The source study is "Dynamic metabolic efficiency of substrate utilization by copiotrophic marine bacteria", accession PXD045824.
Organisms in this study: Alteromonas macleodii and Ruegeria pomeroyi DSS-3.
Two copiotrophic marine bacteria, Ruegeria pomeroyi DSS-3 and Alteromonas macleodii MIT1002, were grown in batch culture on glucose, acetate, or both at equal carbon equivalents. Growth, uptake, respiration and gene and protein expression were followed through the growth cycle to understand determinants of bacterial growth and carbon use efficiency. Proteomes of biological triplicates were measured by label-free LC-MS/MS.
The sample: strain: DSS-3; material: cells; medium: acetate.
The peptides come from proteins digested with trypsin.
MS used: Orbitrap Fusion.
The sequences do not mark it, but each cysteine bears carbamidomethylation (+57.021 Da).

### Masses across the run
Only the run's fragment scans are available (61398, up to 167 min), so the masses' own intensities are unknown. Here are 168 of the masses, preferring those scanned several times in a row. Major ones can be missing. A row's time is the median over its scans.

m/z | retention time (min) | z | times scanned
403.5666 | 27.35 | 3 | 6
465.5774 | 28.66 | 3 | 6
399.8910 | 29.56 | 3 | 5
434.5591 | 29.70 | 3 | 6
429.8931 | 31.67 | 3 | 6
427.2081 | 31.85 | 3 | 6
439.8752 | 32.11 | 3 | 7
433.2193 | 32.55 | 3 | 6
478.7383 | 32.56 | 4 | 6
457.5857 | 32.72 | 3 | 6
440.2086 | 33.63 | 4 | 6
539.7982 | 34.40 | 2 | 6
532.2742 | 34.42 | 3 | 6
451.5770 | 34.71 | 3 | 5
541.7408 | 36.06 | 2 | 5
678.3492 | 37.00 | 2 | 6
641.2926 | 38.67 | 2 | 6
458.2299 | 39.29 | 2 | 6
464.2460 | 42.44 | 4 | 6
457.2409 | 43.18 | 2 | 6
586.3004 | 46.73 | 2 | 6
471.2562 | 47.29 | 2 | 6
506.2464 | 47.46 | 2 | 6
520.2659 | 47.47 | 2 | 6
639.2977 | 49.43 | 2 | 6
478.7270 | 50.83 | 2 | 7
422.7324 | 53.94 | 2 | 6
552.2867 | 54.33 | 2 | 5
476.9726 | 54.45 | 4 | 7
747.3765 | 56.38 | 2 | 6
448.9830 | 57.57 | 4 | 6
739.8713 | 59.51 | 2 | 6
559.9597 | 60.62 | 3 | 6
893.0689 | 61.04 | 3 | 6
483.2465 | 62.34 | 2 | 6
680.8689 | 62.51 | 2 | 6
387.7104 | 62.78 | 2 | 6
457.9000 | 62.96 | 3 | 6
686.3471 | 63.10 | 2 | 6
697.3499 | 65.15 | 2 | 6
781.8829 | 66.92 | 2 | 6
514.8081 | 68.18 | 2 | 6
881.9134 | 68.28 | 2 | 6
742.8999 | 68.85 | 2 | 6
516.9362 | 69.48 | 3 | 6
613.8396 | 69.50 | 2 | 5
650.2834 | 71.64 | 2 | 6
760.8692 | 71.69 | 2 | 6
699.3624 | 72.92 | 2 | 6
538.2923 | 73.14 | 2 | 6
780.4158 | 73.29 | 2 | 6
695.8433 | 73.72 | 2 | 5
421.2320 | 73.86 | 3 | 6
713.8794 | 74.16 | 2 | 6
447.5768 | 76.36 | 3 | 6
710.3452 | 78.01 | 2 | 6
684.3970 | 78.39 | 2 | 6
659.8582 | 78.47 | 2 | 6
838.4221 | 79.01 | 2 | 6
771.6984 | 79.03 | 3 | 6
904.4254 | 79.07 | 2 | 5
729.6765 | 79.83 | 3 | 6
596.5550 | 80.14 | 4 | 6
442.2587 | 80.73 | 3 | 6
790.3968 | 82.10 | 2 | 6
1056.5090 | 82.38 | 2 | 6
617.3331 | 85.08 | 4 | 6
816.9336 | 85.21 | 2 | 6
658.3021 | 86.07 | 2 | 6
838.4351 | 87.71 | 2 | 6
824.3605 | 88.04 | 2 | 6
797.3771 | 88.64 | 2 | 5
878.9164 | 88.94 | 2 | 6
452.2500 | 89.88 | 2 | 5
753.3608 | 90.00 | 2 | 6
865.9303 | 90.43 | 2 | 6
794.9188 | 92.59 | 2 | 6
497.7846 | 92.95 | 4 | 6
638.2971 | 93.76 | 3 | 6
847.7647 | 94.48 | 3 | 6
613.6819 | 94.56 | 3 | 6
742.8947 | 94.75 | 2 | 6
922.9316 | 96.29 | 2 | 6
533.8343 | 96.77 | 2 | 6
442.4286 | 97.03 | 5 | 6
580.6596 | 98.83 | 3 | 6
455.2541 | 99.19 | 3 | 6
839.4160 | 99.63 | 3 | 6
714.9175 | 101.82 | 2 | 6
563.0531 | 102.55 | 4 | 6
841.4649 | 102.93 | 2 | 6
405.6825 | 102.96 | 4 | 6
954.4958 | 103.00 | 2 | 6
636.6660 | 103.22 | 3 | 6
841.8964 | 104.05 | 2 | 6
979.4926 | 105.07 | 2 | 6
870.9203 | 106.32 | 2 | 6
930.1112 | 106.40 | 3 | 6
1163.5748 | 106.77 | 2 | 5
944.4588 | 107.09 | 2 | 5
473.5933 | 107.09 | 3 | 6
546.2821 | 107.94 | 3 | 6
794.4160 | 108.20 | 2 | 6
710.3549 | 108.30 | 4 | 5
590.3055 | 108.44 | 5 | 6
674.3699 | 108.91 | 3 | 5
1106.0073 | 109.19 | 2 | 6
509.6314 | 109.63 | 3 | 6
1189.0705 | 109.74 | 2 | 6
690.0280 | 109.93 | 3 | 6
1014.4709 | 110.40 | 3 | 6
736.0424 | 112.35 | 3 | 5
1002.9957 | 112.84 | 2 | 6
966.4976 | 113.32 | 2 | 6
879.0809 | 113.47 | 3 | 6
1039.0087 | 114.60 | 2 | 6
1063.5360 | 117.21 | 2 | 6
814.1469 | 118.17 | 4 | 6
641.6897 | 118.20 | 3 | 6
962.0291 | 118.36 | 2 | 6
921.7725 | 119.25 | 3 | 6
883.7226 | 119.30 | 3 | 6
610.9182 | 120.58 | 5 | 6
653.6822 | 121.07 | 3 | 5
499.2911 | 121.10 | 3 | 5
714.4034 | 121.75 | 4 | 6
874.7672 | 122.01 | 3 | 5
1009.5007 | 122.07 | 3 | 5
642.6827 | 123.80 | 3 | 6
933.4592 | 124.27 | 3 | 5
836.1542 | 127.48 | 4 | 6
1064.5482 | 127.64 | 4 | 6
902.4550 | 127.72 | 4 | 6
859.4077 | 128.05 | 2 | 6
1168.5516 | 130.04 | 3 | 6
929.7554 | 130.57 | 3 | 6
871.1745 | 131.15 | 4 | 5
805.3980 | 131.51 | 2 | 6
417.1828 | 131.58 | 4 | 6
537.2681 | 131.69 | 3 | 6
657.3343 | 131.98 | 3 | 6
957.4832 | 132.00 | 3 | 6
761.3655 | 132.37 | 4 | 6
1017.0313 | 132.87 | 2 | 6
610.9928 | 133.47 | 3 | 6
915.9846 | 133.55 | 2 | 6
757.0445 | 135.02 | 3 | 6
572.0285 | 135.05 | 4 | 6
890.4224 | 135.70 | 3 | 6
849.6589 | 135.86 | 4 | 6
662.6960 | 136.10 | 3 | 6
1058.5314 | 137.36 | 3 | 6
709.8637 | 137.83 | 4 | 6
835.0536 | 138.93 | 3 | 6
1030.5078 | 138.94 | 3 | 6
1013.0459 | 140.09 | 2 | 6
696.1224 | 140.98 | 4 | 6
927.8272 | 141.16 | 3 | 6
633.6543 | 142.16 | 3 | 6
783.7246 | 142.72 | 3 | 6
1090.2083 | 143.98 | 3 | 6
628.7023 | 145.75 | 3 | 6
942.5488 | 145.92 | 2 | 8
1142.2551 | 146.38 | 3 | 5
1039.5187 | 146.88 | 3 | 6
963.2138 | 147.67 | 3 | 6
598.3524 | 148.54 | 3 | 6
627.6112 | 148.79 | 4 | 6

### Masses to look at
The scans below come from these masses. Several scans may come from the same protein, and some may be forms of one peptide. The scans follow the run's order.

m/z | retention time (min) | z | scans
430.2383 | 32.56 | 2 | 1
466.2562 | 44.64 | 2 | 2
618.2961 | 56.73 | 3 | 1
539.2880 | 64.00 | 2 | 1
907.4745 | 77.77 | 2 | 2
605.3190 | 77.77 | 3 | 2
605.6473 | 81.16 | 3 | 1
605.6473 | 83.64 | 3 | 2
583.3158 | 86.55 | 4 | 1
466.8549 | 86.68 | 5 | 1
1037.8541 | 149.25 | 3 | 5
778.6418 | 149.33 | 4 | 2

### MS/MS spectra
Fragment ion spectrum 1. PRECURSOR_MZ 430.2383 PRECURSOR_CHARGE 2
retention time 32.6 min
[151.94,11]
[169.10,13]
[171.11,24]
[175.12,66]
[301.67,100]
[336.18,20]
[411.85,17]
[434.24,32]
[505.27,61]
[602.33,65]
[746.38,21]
Fragment annotation: 169.10 internal PA, 171.11 b2, 175.12 y1, 301.67 y6^2+, 336.18 y7-H2O^2+, 434.24 y4, 505.27 y5, 602.33 y6, 746.38 y8
Peptide call: LGSPAGTTR
Confidence in the match: good
From: Serine hydroxymethyltransferase (glyA1, Q5LPA8)

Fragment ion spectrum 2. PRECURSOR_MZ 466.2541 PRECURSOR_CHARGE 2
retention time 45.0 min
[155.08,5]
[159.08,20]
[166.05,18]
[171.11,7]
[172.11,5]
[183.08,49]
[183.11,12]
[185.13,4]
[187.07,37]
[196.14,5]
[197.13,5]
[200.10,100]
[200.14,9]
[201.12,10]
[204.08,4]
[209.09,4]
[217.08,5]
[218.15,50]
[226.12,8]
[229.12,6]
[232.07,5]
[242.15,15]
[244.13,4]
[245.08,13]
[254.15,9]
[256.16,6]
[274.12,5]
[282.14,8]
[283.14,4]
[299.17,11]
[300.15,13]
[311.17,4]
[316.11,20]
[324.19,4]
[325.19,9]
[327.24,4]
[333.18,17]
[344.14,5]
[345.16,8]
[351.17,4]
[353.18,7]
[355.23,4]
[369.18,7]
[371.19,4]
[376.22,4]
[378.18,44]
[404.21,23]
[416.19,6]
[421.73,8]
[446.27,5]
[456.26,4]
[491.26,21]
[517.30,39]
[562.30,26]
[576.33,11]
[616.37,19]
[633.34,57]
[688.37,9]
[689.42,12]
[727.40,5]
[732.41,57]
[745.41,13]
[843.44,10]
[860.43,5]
Fragment annotation: 171.11 internal VA, 172.11 a2, 183.08 b2-NH3, 185.13 internal AL, 200.10 b2, 200.14 y2-H2O, 201.12 y2-NH3, 204.08 internal CA-CO, 218.15 y2, 232.07 internal CA, 242.15 internal VAA, 256.16 internal AAL, 274.12 internal LC, 282.14 b3-NH3, 299.17 b3, 345.16 internal ALC, 353.18 b4-NH3, 355.23 internal VAAL, 378.18 y3, 416.19 internal AALC, 491.26 y4, 562.30 y5, 633.34 y6, 732.41 y7, 843.44 y8-NH3
Peptide call: AQVAALCAK
Confidence in the match: firm
From: Serine hydroxymethyltransferase (glyA1, Q5LPA8)
Probably mixed in: ADEVLADAK [z=2] - 187.07 b2, 316.11 b3, 333.18 y3, 404.21 y4, 517.30 y5, 616.37 y6, 745.41 y7, 860.43 y8

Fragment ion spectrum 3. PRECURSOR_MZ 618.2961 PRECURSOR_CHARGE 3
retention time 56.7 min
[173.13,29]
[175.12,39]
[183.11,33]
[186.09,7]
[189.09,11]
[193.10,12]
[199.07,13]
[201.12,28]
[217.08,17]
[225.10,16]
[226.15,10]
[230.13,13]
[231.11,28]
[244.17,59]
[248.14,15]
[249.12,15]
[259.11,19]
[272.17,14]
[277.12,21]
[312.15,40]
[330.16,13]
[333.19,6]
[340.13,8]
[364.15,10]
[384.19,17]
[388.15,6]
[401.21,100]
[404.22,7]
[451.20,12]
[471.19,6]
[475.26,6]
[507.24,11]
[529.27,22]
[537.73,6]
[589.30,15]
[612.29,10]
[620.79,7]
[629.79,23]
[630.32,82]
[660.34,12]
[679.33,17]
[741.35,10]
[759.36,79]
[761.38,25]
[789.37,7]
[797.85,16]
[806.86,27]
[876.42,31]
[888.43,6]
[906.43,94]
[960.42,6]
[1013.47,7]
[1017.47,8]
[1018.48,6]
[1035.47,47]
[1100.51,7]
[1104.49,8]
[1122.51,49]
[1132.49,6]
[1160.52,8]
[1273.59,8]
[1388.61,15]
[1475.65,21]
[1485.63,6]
Fragment annotation: 175.12 y1, 248.14 a2, 259.11 b2-NH3, 333.19 y3, 340.13 internal SHD, 404.22 y4, 475.26 y5, 507.24 y10^2+, 537.73 b10-H2O^2+, 589.30 y6, 612.29 prec-H2O^3+, 620.79 y13-H2O^2+, 629.79 y13^2+, 660.34 y7, 679.33 y14^2+, 761.38 y8, 789.37 y16^2+, 876.42 y9, 960.42 b9-NH3, 1013.47 y10, 1100.51 y11
Peptide call: QFGYVGTSHDTANAASAR
Confidence in the match: good
From: Transcriptional regulator, LacI family (SPOA0259, Q5LKX0)

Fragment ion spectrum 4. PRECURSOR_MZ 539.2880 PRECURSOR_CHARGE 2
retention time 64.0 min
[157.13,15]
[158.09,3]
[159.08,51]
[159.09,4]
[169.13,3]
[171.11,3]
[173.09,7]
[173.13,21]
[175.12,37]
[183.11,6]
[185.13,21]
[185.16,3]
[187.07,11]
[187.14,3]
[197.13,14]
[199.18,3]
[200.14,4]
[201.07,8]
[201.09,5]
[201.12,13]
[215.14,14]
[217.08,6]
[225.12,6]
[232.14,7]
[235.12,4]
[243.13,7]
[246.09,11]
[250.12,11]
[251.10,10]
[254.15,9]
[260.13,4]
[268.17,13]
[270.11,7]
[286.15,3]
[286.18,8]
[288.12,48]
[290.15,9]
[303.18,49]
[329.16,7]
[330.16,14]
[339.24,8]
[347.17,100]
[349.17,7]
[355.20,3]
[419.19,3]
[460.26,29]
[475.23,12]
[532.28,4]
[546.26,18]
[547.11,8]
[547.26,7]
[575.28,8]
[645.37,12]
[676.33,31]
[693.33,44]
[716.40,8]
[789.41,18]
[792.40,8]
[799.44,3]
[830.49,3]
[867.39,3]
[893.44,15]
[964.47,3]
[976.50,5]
Fragment annotation: 157.13 a2, 158.09 y1-NH3, 173.09 internal AT, 173.13 internal TV-CO, 175.12 y1, 183.11 internal TV-H2O, 185.13 b2, 201.12 internal TV, 268.17 b3-H2O, 286.15 y2-NH3, 286.18 b3, 303.18 y2, 475.23 y4, 546.26 y5, 693.33 y6, 792.40 y7, 893.44 y8, 964.47 y9
Peptide call: LATVFAGDQR
Confidence in the match: firm
From: Transcriptional regulator, LacI family (SPOA0259, Q5LKX0)

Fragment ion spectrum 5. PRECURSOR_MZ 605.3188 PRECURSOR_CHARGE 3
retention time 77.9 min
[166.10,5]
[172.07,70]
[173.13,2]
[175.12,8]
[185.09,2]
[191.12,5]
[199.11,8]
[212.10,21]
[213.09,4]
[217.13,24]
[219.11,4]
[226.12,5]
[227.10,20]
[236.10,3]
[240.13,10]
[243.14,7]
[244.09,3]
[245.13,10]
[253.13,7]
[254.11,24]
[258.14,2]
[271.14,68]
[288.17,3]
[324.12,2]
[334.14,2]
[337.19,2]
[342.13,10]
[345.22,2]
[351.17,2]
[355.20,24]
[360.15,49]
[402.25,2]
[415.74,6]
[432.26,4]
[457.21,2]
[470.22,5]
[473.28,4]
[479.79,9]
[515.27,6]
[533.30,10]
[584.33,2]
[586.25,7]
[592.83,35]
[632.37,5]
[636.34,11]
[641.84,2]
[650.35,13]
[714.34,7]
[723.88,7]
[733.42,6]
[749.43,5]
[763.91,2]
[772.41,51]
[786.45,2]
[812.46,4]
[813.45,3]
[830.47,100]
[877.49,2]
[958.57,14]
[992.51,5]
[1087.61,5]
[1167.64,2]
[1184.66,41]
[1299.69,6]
Fragment annotation: 172.07 b2, 175.12 y1, 185.09 internal DP-CO, 199.11 internal PT, 213.09 internal DP, 217.13 internal PF-CO, 227.10 internal PE, 240.13 internal EK-H2O, 243.14 a3, 245.13 internal PF, 253.13 b3-H2O, 254.11 b3-NH3, 258.14 internal EK, 271.14 b3, 324.12 internal DPE-H2O, 337.19 internal PEK-H2O, 342.13 internal DPE, 345.22 y3, 351.17 b4-NH3, 355.20 internal PEK, 360.15 internal PFD, 415.74 y8^2+, 432.26 y4, 457.21 internal PFDP, 470.22 internal DPEK, 479.79 y9^2+, 515.27 y14^3+, 533.30 y5, 586.25 internal PFDPE, 592.83 y11^2+, 632.37 y6, 641.84 y12-NH3^2+, 650.35 y12^2+, 714.34 internal PFDPEK, 723.88 y13^2+, 733.42 y7, 772.41 y14^2+, 812.46 y8-H2O, 830.47 y8, 958.57 y9, 1087.61 y10, 1167.64 y11-NH3, 1184.66 y11, 1299.69 y12
Peptide call: NGVPFDPEKPTVTSGIR
Confidence in the match: firm
From: Serine hydroxymethyltransferase (glyA1, Q5LPA8)

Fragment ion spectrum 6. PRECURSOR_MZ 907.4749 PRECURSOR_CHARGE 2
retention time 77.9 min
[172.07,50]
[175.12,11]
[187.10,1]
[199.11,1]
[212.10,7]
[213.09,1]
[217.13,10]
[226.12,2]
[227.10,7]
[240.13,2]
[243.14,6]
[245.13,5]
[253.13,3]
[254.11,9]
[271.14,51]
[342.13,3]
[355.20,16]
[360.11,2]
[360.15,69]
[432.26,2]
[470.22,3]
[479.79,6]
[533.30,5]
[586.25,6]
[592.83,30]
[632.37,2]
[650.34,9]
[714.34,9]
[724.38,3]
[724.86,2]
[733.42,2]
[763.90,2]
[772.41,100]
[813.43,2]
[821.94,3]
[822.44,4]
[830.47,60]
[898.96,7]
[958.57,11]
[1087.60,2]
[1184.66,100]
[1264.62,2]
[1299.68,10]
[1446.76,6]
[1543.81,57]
The same neutral mass as scan 5, in a different charge state and at about the same time. Shared peaks include that scan's y8, y9, y9^2+, y10, y11, y11^2+, y12 and y14^2+.
Fragment annotation: 172.07 b2, 175.12 y1, 199.11 internal PT, 213.09 internal DP, 217.13 internal PF-CO, 227.10 internal PE, 243.14 a3, 245.13 internal PF, 253.13 b3-H2O, 254.11 b3-NH3, 271.14 b3, 342.13 internal DPE, 355.20 internal PEK, 360.15 internal PFD, 432.26 y4, 470.22 internal DPEK, 479.79 y9^2+, 533.30 y5, 592.83 y11^2+, 632.37 y6, 714.34 internal PFDPEK, 733.42 y7, 772.41 y14^2+, 821.94 y15^2+, 830.47 y8, 898.96 prec-NH3^2+, 958.57 y9, 1087.60 y10, 1184.66 y11, 1264.62 b12-NH3, 1299.68 y12, 1446.76 y13, 1543.81 y14
Peptide call: NGVPFDPEKPTVTSGIR
Confidence in the match: firm
From: Serine hydroxymethyltransferase (glyA1, Q5LPA8)

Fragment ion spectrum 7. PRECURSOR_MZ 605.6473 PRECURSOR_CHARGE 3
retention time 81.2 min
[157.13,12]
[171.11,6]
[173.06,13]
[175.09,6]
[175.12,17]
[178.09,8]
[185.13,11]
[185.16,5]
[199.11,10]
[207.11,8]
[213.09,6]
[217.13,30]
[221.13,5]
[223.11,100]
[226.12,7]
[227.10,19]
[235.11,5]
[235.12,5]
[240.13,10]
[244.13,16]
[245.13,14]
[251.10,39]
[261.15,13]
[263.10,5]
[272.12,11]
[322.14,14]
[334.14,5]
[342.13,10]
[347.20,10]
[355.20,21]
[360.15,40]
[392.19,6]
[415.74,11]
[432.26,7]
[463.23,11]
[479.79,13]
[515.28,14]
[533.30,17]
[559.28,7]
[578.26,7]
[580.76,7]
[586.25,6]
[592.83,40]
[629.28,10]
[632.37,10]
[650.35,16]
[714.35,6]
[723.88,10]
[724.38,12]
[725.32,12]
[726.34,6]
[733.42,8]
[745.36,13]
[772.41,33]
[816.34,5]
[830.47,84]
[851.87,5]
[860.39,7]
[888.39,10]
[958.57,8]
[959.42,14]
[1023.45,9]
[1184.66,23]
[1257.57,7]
Compared with scan 6, the neutral mass is about 0.98 Da heavier. Recurring here: scan 6's y6, y7, y8, y9, y9^2+, y11, y11^2+ and y14^2+. Moved by the same mass: that scan's b2 to 173.06, b3 to 272.12.
Fragment annotation: 173.06 b2, 175.12 y1, 244.13 a3, 272.12 b3, 342.13 internal DPE, 355.20 internal PEK, 360.15 internal PFD, 415.74 y8^2+, 432.26 y4, 479.79 y9^2+, 515.28 y14^3+, 533.30 y5, 586.25 internal PFDPE, 592.83 y11^2+, 632.37 y6, 650.35 y12^2+, 714.35 internal PFDPEK, 723.88 y13^2+, 724.38 y13^2+ iso1, 733.42 y7, 772.41 y14^2+, 830.47 y8, 958.57 y9, 1184.66 y11
Peptide call: N(+0.98)GVPFDPEKPTVTSGIR
Confidence in the match: good
From: Serine hydroxymethyltransferase (glyA1, Q5LPA8)

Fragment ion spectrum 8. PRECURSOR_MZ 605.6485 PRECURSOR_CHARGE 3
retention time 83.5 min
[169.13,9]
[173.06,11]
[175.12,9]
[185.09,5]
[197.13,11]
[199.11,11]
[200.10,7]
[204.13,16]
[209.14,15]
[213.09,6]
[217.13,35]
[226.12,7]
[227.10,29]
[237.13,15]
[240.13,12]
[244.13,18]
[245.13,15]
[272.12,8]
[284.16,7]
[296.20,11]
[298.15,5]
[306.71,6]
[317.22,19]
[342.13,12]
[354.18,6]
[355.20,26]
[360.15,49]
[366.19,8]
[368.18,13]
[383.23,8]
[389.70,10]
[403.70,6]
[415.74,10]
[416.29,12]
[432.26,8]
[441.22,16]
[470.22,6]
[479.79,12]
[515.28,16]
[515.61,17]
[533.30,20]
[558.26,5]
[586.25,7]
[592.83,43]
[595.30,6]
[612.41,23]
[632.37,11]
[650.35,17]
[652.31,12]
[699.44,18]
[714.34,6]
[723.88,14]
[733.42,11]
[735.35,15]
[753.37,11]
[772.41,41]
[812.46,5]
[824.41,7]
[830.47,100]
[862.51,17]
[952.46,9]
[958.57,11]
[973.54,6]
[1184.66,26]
The same precursor as scan 7, but 2 min later. The peaks in common include that scan's y9, y9^2+, y11, y11^2+, y12^2+, y13^2+, y14^2+ and y14^3+.
Fragment annotation: 173.06 b2, 175.12 y1, 244.13 a3, 272.12 b3, 342.13 internal DPE, 355.20 internal PEK, 360.15 internal PFD, 415.74 y8^2+, 432.26 y4, 470.22 internal DPEK, 479.79 y9^2+, 515.28 y14^3+, 515.61 y14^3+ iso1, 533.30 y5, 586.25 internal PFDPE, 592.83 y11^2+, 632.37 y6, 650.35 y12^2+, 714.34 internal PFDPEK, 723.88 y13^2+, 733.42 y7, 772.41 y14^2+, 812.46 y8-H2O, 830.47 y8, 958.57 y9, 1184.66 y11
Peptide call: N(+0.98)GVPFDPEKPTVTSGIR
Confidence in the match: good
From: Serine hydroxymethyltransferase (glyA1, Q5LPA8)

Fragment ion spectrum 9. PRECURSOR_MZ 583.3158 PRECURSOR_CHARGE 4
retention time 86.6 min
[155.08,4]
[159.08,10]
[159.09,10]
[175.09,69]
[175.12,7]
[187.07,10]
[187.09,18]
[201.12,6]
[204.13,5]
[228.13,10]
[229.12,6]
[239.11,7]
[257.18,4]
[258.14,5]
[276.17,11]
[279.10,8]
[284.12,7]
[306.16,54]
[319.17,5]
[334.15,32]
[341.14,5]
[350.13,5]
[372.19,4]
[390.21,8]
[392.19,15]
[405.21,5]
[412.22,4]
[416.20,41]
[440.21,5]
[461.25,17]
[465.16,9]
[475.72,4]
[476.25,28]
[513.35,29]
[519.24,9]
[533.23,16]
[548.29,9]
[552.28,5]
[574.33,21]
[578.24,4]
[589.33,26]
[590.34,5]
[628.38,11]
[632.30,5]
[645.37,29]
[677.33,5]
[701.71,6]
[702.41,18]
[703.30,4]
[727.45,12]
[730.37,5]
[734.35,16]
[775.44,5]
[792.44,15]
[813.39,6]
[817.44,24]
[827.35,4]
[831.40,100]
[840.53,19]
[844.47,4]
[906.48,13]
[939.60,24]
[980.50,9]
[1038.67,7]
Fragment annotation: 228.13 b3, 257.18 y4^2+, 513.35 y4, 628.38 y5, 701.71 y19^3+, 727.45 y6, 775.44 y14^2+, 840.53 y7, 939.60 y8, 1038.67 y9
Peptide call: GGLDTVTHGTDTHVVLVDLRPK
Confidence in the match: good
From: Serine hydroxymethyltransferase (glyA1, Q5LPA8)
Probably mixed in: SGLNFALAAGSR [z=2] - 175.12 y1, 258.14 b3, 319.17 y3, 372.19 b4, 390.21 y4, 461.25 y5, 574.33 y6, 645.37 y7, 792.44 y8, 906.48 y9

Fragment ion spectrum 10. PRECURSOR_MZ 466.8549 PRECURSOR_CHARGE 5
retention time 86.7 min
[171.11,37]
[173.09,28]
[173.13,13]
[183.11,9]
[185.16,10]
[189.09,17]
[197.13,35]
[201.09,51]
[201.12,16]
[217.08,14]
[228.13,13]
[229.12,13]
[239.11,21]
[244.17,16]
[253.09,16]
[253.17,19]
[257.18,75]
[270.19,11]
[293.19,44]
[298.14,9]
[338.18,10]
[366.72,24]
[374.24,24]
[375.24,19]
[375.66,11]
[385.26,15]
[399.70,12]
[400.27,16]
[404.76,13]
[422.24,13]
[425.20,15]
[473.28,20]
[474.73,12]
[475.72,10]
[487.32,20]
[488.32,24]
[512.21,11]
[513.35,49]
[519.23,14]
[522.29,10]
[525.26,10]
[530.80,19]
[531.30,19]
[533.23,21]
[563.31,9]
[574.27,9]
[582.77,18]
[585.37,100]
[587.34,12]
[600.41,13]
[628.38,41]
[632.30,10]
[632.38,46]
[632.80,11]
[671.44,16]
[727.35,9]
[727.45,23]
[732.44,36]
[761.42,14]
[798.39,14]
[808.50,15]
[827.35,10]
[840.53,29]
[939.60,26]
Same neutral mass as scan 9, in a different charge state and at about the same time. Shared peaks include that scan's b3, y4, y4^2+, y5, y6, y7 and y8.
Fragment annotation: 228.13 b3, 244.17 y2, 257.18 y4^2+, 338.18 internal VTH, 400.27 y3, 513.35 y4, 628.38 y5, 727.45 y6, 840.53 y7, 939.60 y8
Peptide call: GGLDTVTHGTDTHVVLVDLRPK
Confidence in the match: good
From: Serine hydroxymethyltransferase (glyA1, Q5LPA8)

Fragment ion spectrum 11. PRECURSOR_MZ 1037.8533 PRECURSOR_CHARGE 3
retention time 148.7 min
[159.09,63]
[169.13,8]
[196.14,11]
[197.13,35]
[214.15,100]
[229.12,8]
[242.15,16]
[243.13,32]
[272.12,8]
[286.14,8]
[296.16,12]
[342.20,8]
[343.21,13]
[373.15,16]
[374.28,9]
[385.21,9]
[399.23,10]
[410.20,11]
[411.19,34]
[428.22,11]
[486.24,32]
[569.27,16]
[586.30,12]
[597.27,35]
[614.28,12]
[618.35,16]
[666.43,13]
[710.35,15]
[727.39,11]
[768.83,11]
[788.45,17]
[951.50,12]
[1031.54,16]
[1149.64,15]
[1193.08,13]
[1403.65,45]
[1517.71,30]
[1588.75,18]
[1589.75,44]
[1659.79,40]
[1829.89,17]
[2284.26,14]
Fragment annotation: 159.09 imm(W), 214.15 a2, 229.12 internal EV, 242.15 b2, 243.13 internal IE, 272.12 internal VDG, 286.14 internal DGL, 296.16 b3-NH3, 342.20 internal IEV, 373.15 internal ADW, 374.28 y3, 410.20 b4-H2O, 411.19 b4-NH3, 428.22 b4, 486.24 internal IADW, 586.30 a5, 597.27 b5-NH3, 614.28 b5, 618.35 y5, 710.35 b6-NH3, 727.39 b6, 788.45 y7, 951.50 b8-H2O, 1031.54 y9, 1149.64 b10-H2O, 1193.08 y23^2+, 1403.65 y13, 1517.71 y14, 1588.75 y15, 1659.79 y16, 1829.89 y18
Peptide call: QIADWIIEVVDGLAANGEDANEAVEDKVK
Confidence in the match: good
From: Serine hydroxymethyltransferase (glyA1, Q5LPA8)

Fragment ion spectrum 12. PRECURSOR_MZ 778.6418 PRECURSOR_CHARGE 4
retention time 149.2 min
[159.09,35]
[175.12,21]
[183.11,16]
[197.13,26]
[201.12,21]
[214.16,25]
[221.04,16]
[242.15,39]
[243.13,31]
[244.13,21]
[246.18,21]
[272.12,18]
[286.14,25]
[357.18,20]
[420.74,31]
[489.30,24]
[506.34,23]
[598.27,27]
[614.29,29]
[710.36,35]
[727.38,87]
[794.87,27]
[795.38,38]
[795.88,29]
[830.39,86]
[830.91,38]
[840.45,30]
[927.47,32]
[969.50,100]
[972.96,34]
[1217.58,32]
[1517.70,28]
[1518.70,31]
The same neutral mass as scan 11, in a different charge state and at about the same time. The peaks in common include that scan's b2, b5, b6 and y14.
Fragment annotation: 159.09 imm(W), 214.16 a2, 242.15 b2, 243.13 internal IE, 244.13 internal DK, 246.18 y2, 272.12 internal VDG, 286.14 internal DGL, 357.18 internal DGLA, 489.30 y4, 614.29 b5, 710.36 b6-NH3, 727.38 b6, 794.87 y15^2+, 830.39 y16^2+, 840.45 b7, 969.50 b8, 972.96 y19^2+, 1217.58 y11, 1517.70 y14, 1518.70 y14 iso1
Peptide call: QIADWIIEVVDGLAANGEDANEAVEDKVK
Confidence in the match: good
From: Serine hydroxymethyltransferase (glyA1, Q5LPA8)

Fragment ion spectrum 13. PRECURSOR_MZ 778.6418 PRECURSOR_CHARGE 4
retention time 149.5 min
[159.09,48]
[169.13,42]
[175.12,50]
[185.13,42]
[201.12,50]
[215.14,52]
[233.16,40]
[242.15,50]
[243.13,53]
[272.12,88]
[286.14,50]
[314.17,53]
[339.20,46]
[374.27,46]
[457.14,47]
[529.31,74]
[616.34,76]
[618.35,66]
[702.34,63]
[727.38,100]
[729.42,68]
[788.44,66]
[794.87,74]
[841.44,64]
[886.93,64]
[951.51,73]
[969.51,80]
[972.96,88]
The same precursor as scan 12 and at about the same time. The peaks in common include scan 12's b2, b6, b8, y15^2+ and y19^2+.
Fragment annotation: 159.09 imm(W), 185.13 internal IA, 215.14 internal IE-CO, 242.15 b2, 243.13 internal IE, 272.12 internal VDG, 286.14 internal DGL, 314.17 internal VVD, 374.27 y3, 618.35 y5, 702.34 y13^2+, 727.38 b6, 788.44 y7, 794.87 y15^2+, 886.93 y17^2+, 951.51 b8-H2O, 969.51 b8, 972.96 y19^2+
Peptide call: QIADWIIEVVDGLAANGEDANEAVEDKVK
Confidence in the match: good
From: Serine hydroxymethyltransferase (glyA1, Q5LPA8)

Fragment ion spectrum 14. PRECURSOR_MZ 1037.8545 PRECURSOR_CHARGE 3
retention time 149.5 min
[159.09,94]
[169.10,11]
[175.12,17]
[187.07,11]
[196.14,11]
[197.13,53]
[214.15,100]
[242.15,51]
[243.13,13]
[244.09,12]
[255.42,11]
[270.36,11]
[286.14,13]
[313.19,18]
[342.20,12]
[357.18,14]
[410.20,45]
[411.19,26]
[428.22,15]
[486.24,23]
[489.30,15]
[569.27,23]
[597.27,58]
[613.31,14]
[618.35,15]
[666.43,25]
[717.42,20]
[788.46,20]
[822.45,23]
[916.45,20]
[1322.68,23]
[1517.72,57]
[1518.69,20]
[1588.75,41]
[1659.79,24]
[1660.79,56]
The same neutral mass as scan 12, at another charge and at about the same time. Shared peaks include scan 12's b2, y4 and y14.
Fragment annotation: 159.09 imm(W), 214.15 a2, 242.15 b2, 243.13 internal IE, 286.14 internal DGL, 313.19 b3, 342.20 internal IEV, 357.18 internal DGLA, 410.20 b4-H2O, 411.19 b4-NH3, 428.22 b4, 486.24 internal IADW, 489.30 y4, 597.27 b5-NH3, 618.35 y5, 717.42 y6, 788.46 y7, 822.45 b7-H2O, 1322.68 b12-NH3, 1517.72 y14, 1588.75 y15, 1659.79 y16
Peptide call: QIADWIIEVVDGLAANGEDANEAVEDKVK
Confidence in the match: good
From: Serine hydroxymethyltransferase (glyA1, Q5LPA8)

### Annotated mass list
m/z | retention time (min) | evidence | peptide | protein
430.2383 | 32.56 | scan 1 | LGSPAGTTR | glyA1
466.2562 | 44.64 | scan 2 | AQVAALCAK | glyA1
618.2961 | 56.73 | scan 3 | QFGYVGTSHDTANAASAR | Transcriptional regulator, LacI family (Q5LKX0)
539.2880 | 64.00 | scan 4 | LATVFAGDQR | Transcriptional regulator, LacI family (Q5LKX0)
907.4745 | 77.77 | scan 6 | NGVPFDPEKPTVTSGIR | glyA1
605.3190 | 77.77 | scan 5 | NGVPFDPEKPTVTSGIR | glyA1
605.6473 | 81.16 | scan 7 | N(+0.98)GVPFDPEKPTVTSGIR | glyA1
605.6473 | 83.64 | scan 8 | N(+0.98)GVPFDPEKPTVTSGIR | glyA1
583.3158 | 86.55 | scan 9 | GGLDTVTHGTDTHVVLVDLRPK | glyA1
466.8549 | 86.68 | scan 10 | GGLDTVTHGTDTHVVLVDLRPK | glyA1
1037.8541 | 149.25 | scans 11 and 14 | QIADWIIEVVDGLAANGEDANEAVEDKVK | glyA1
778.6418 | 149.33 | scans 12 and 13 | QIADWIIEVVDGLAANGEDANEAVEDKVK | glyA1

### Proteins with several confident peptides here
- Scans 1, 2, 5, 6, 7, 8, 9, 10, 11, 12, 13 and 14: 5 peptides of Serine hydroxymethyltransferase (glyA1, Q5LPA8). These scans cover residues 311-332, 353-378 and 387-424 of its 431 residues.
- Scans 3 and 4: 2 peptides of Transcriptional regulator, LacI family (SPOA0259, Q5LKX0). These scans cover residues 62-71 and 191-208 of its 347 residues.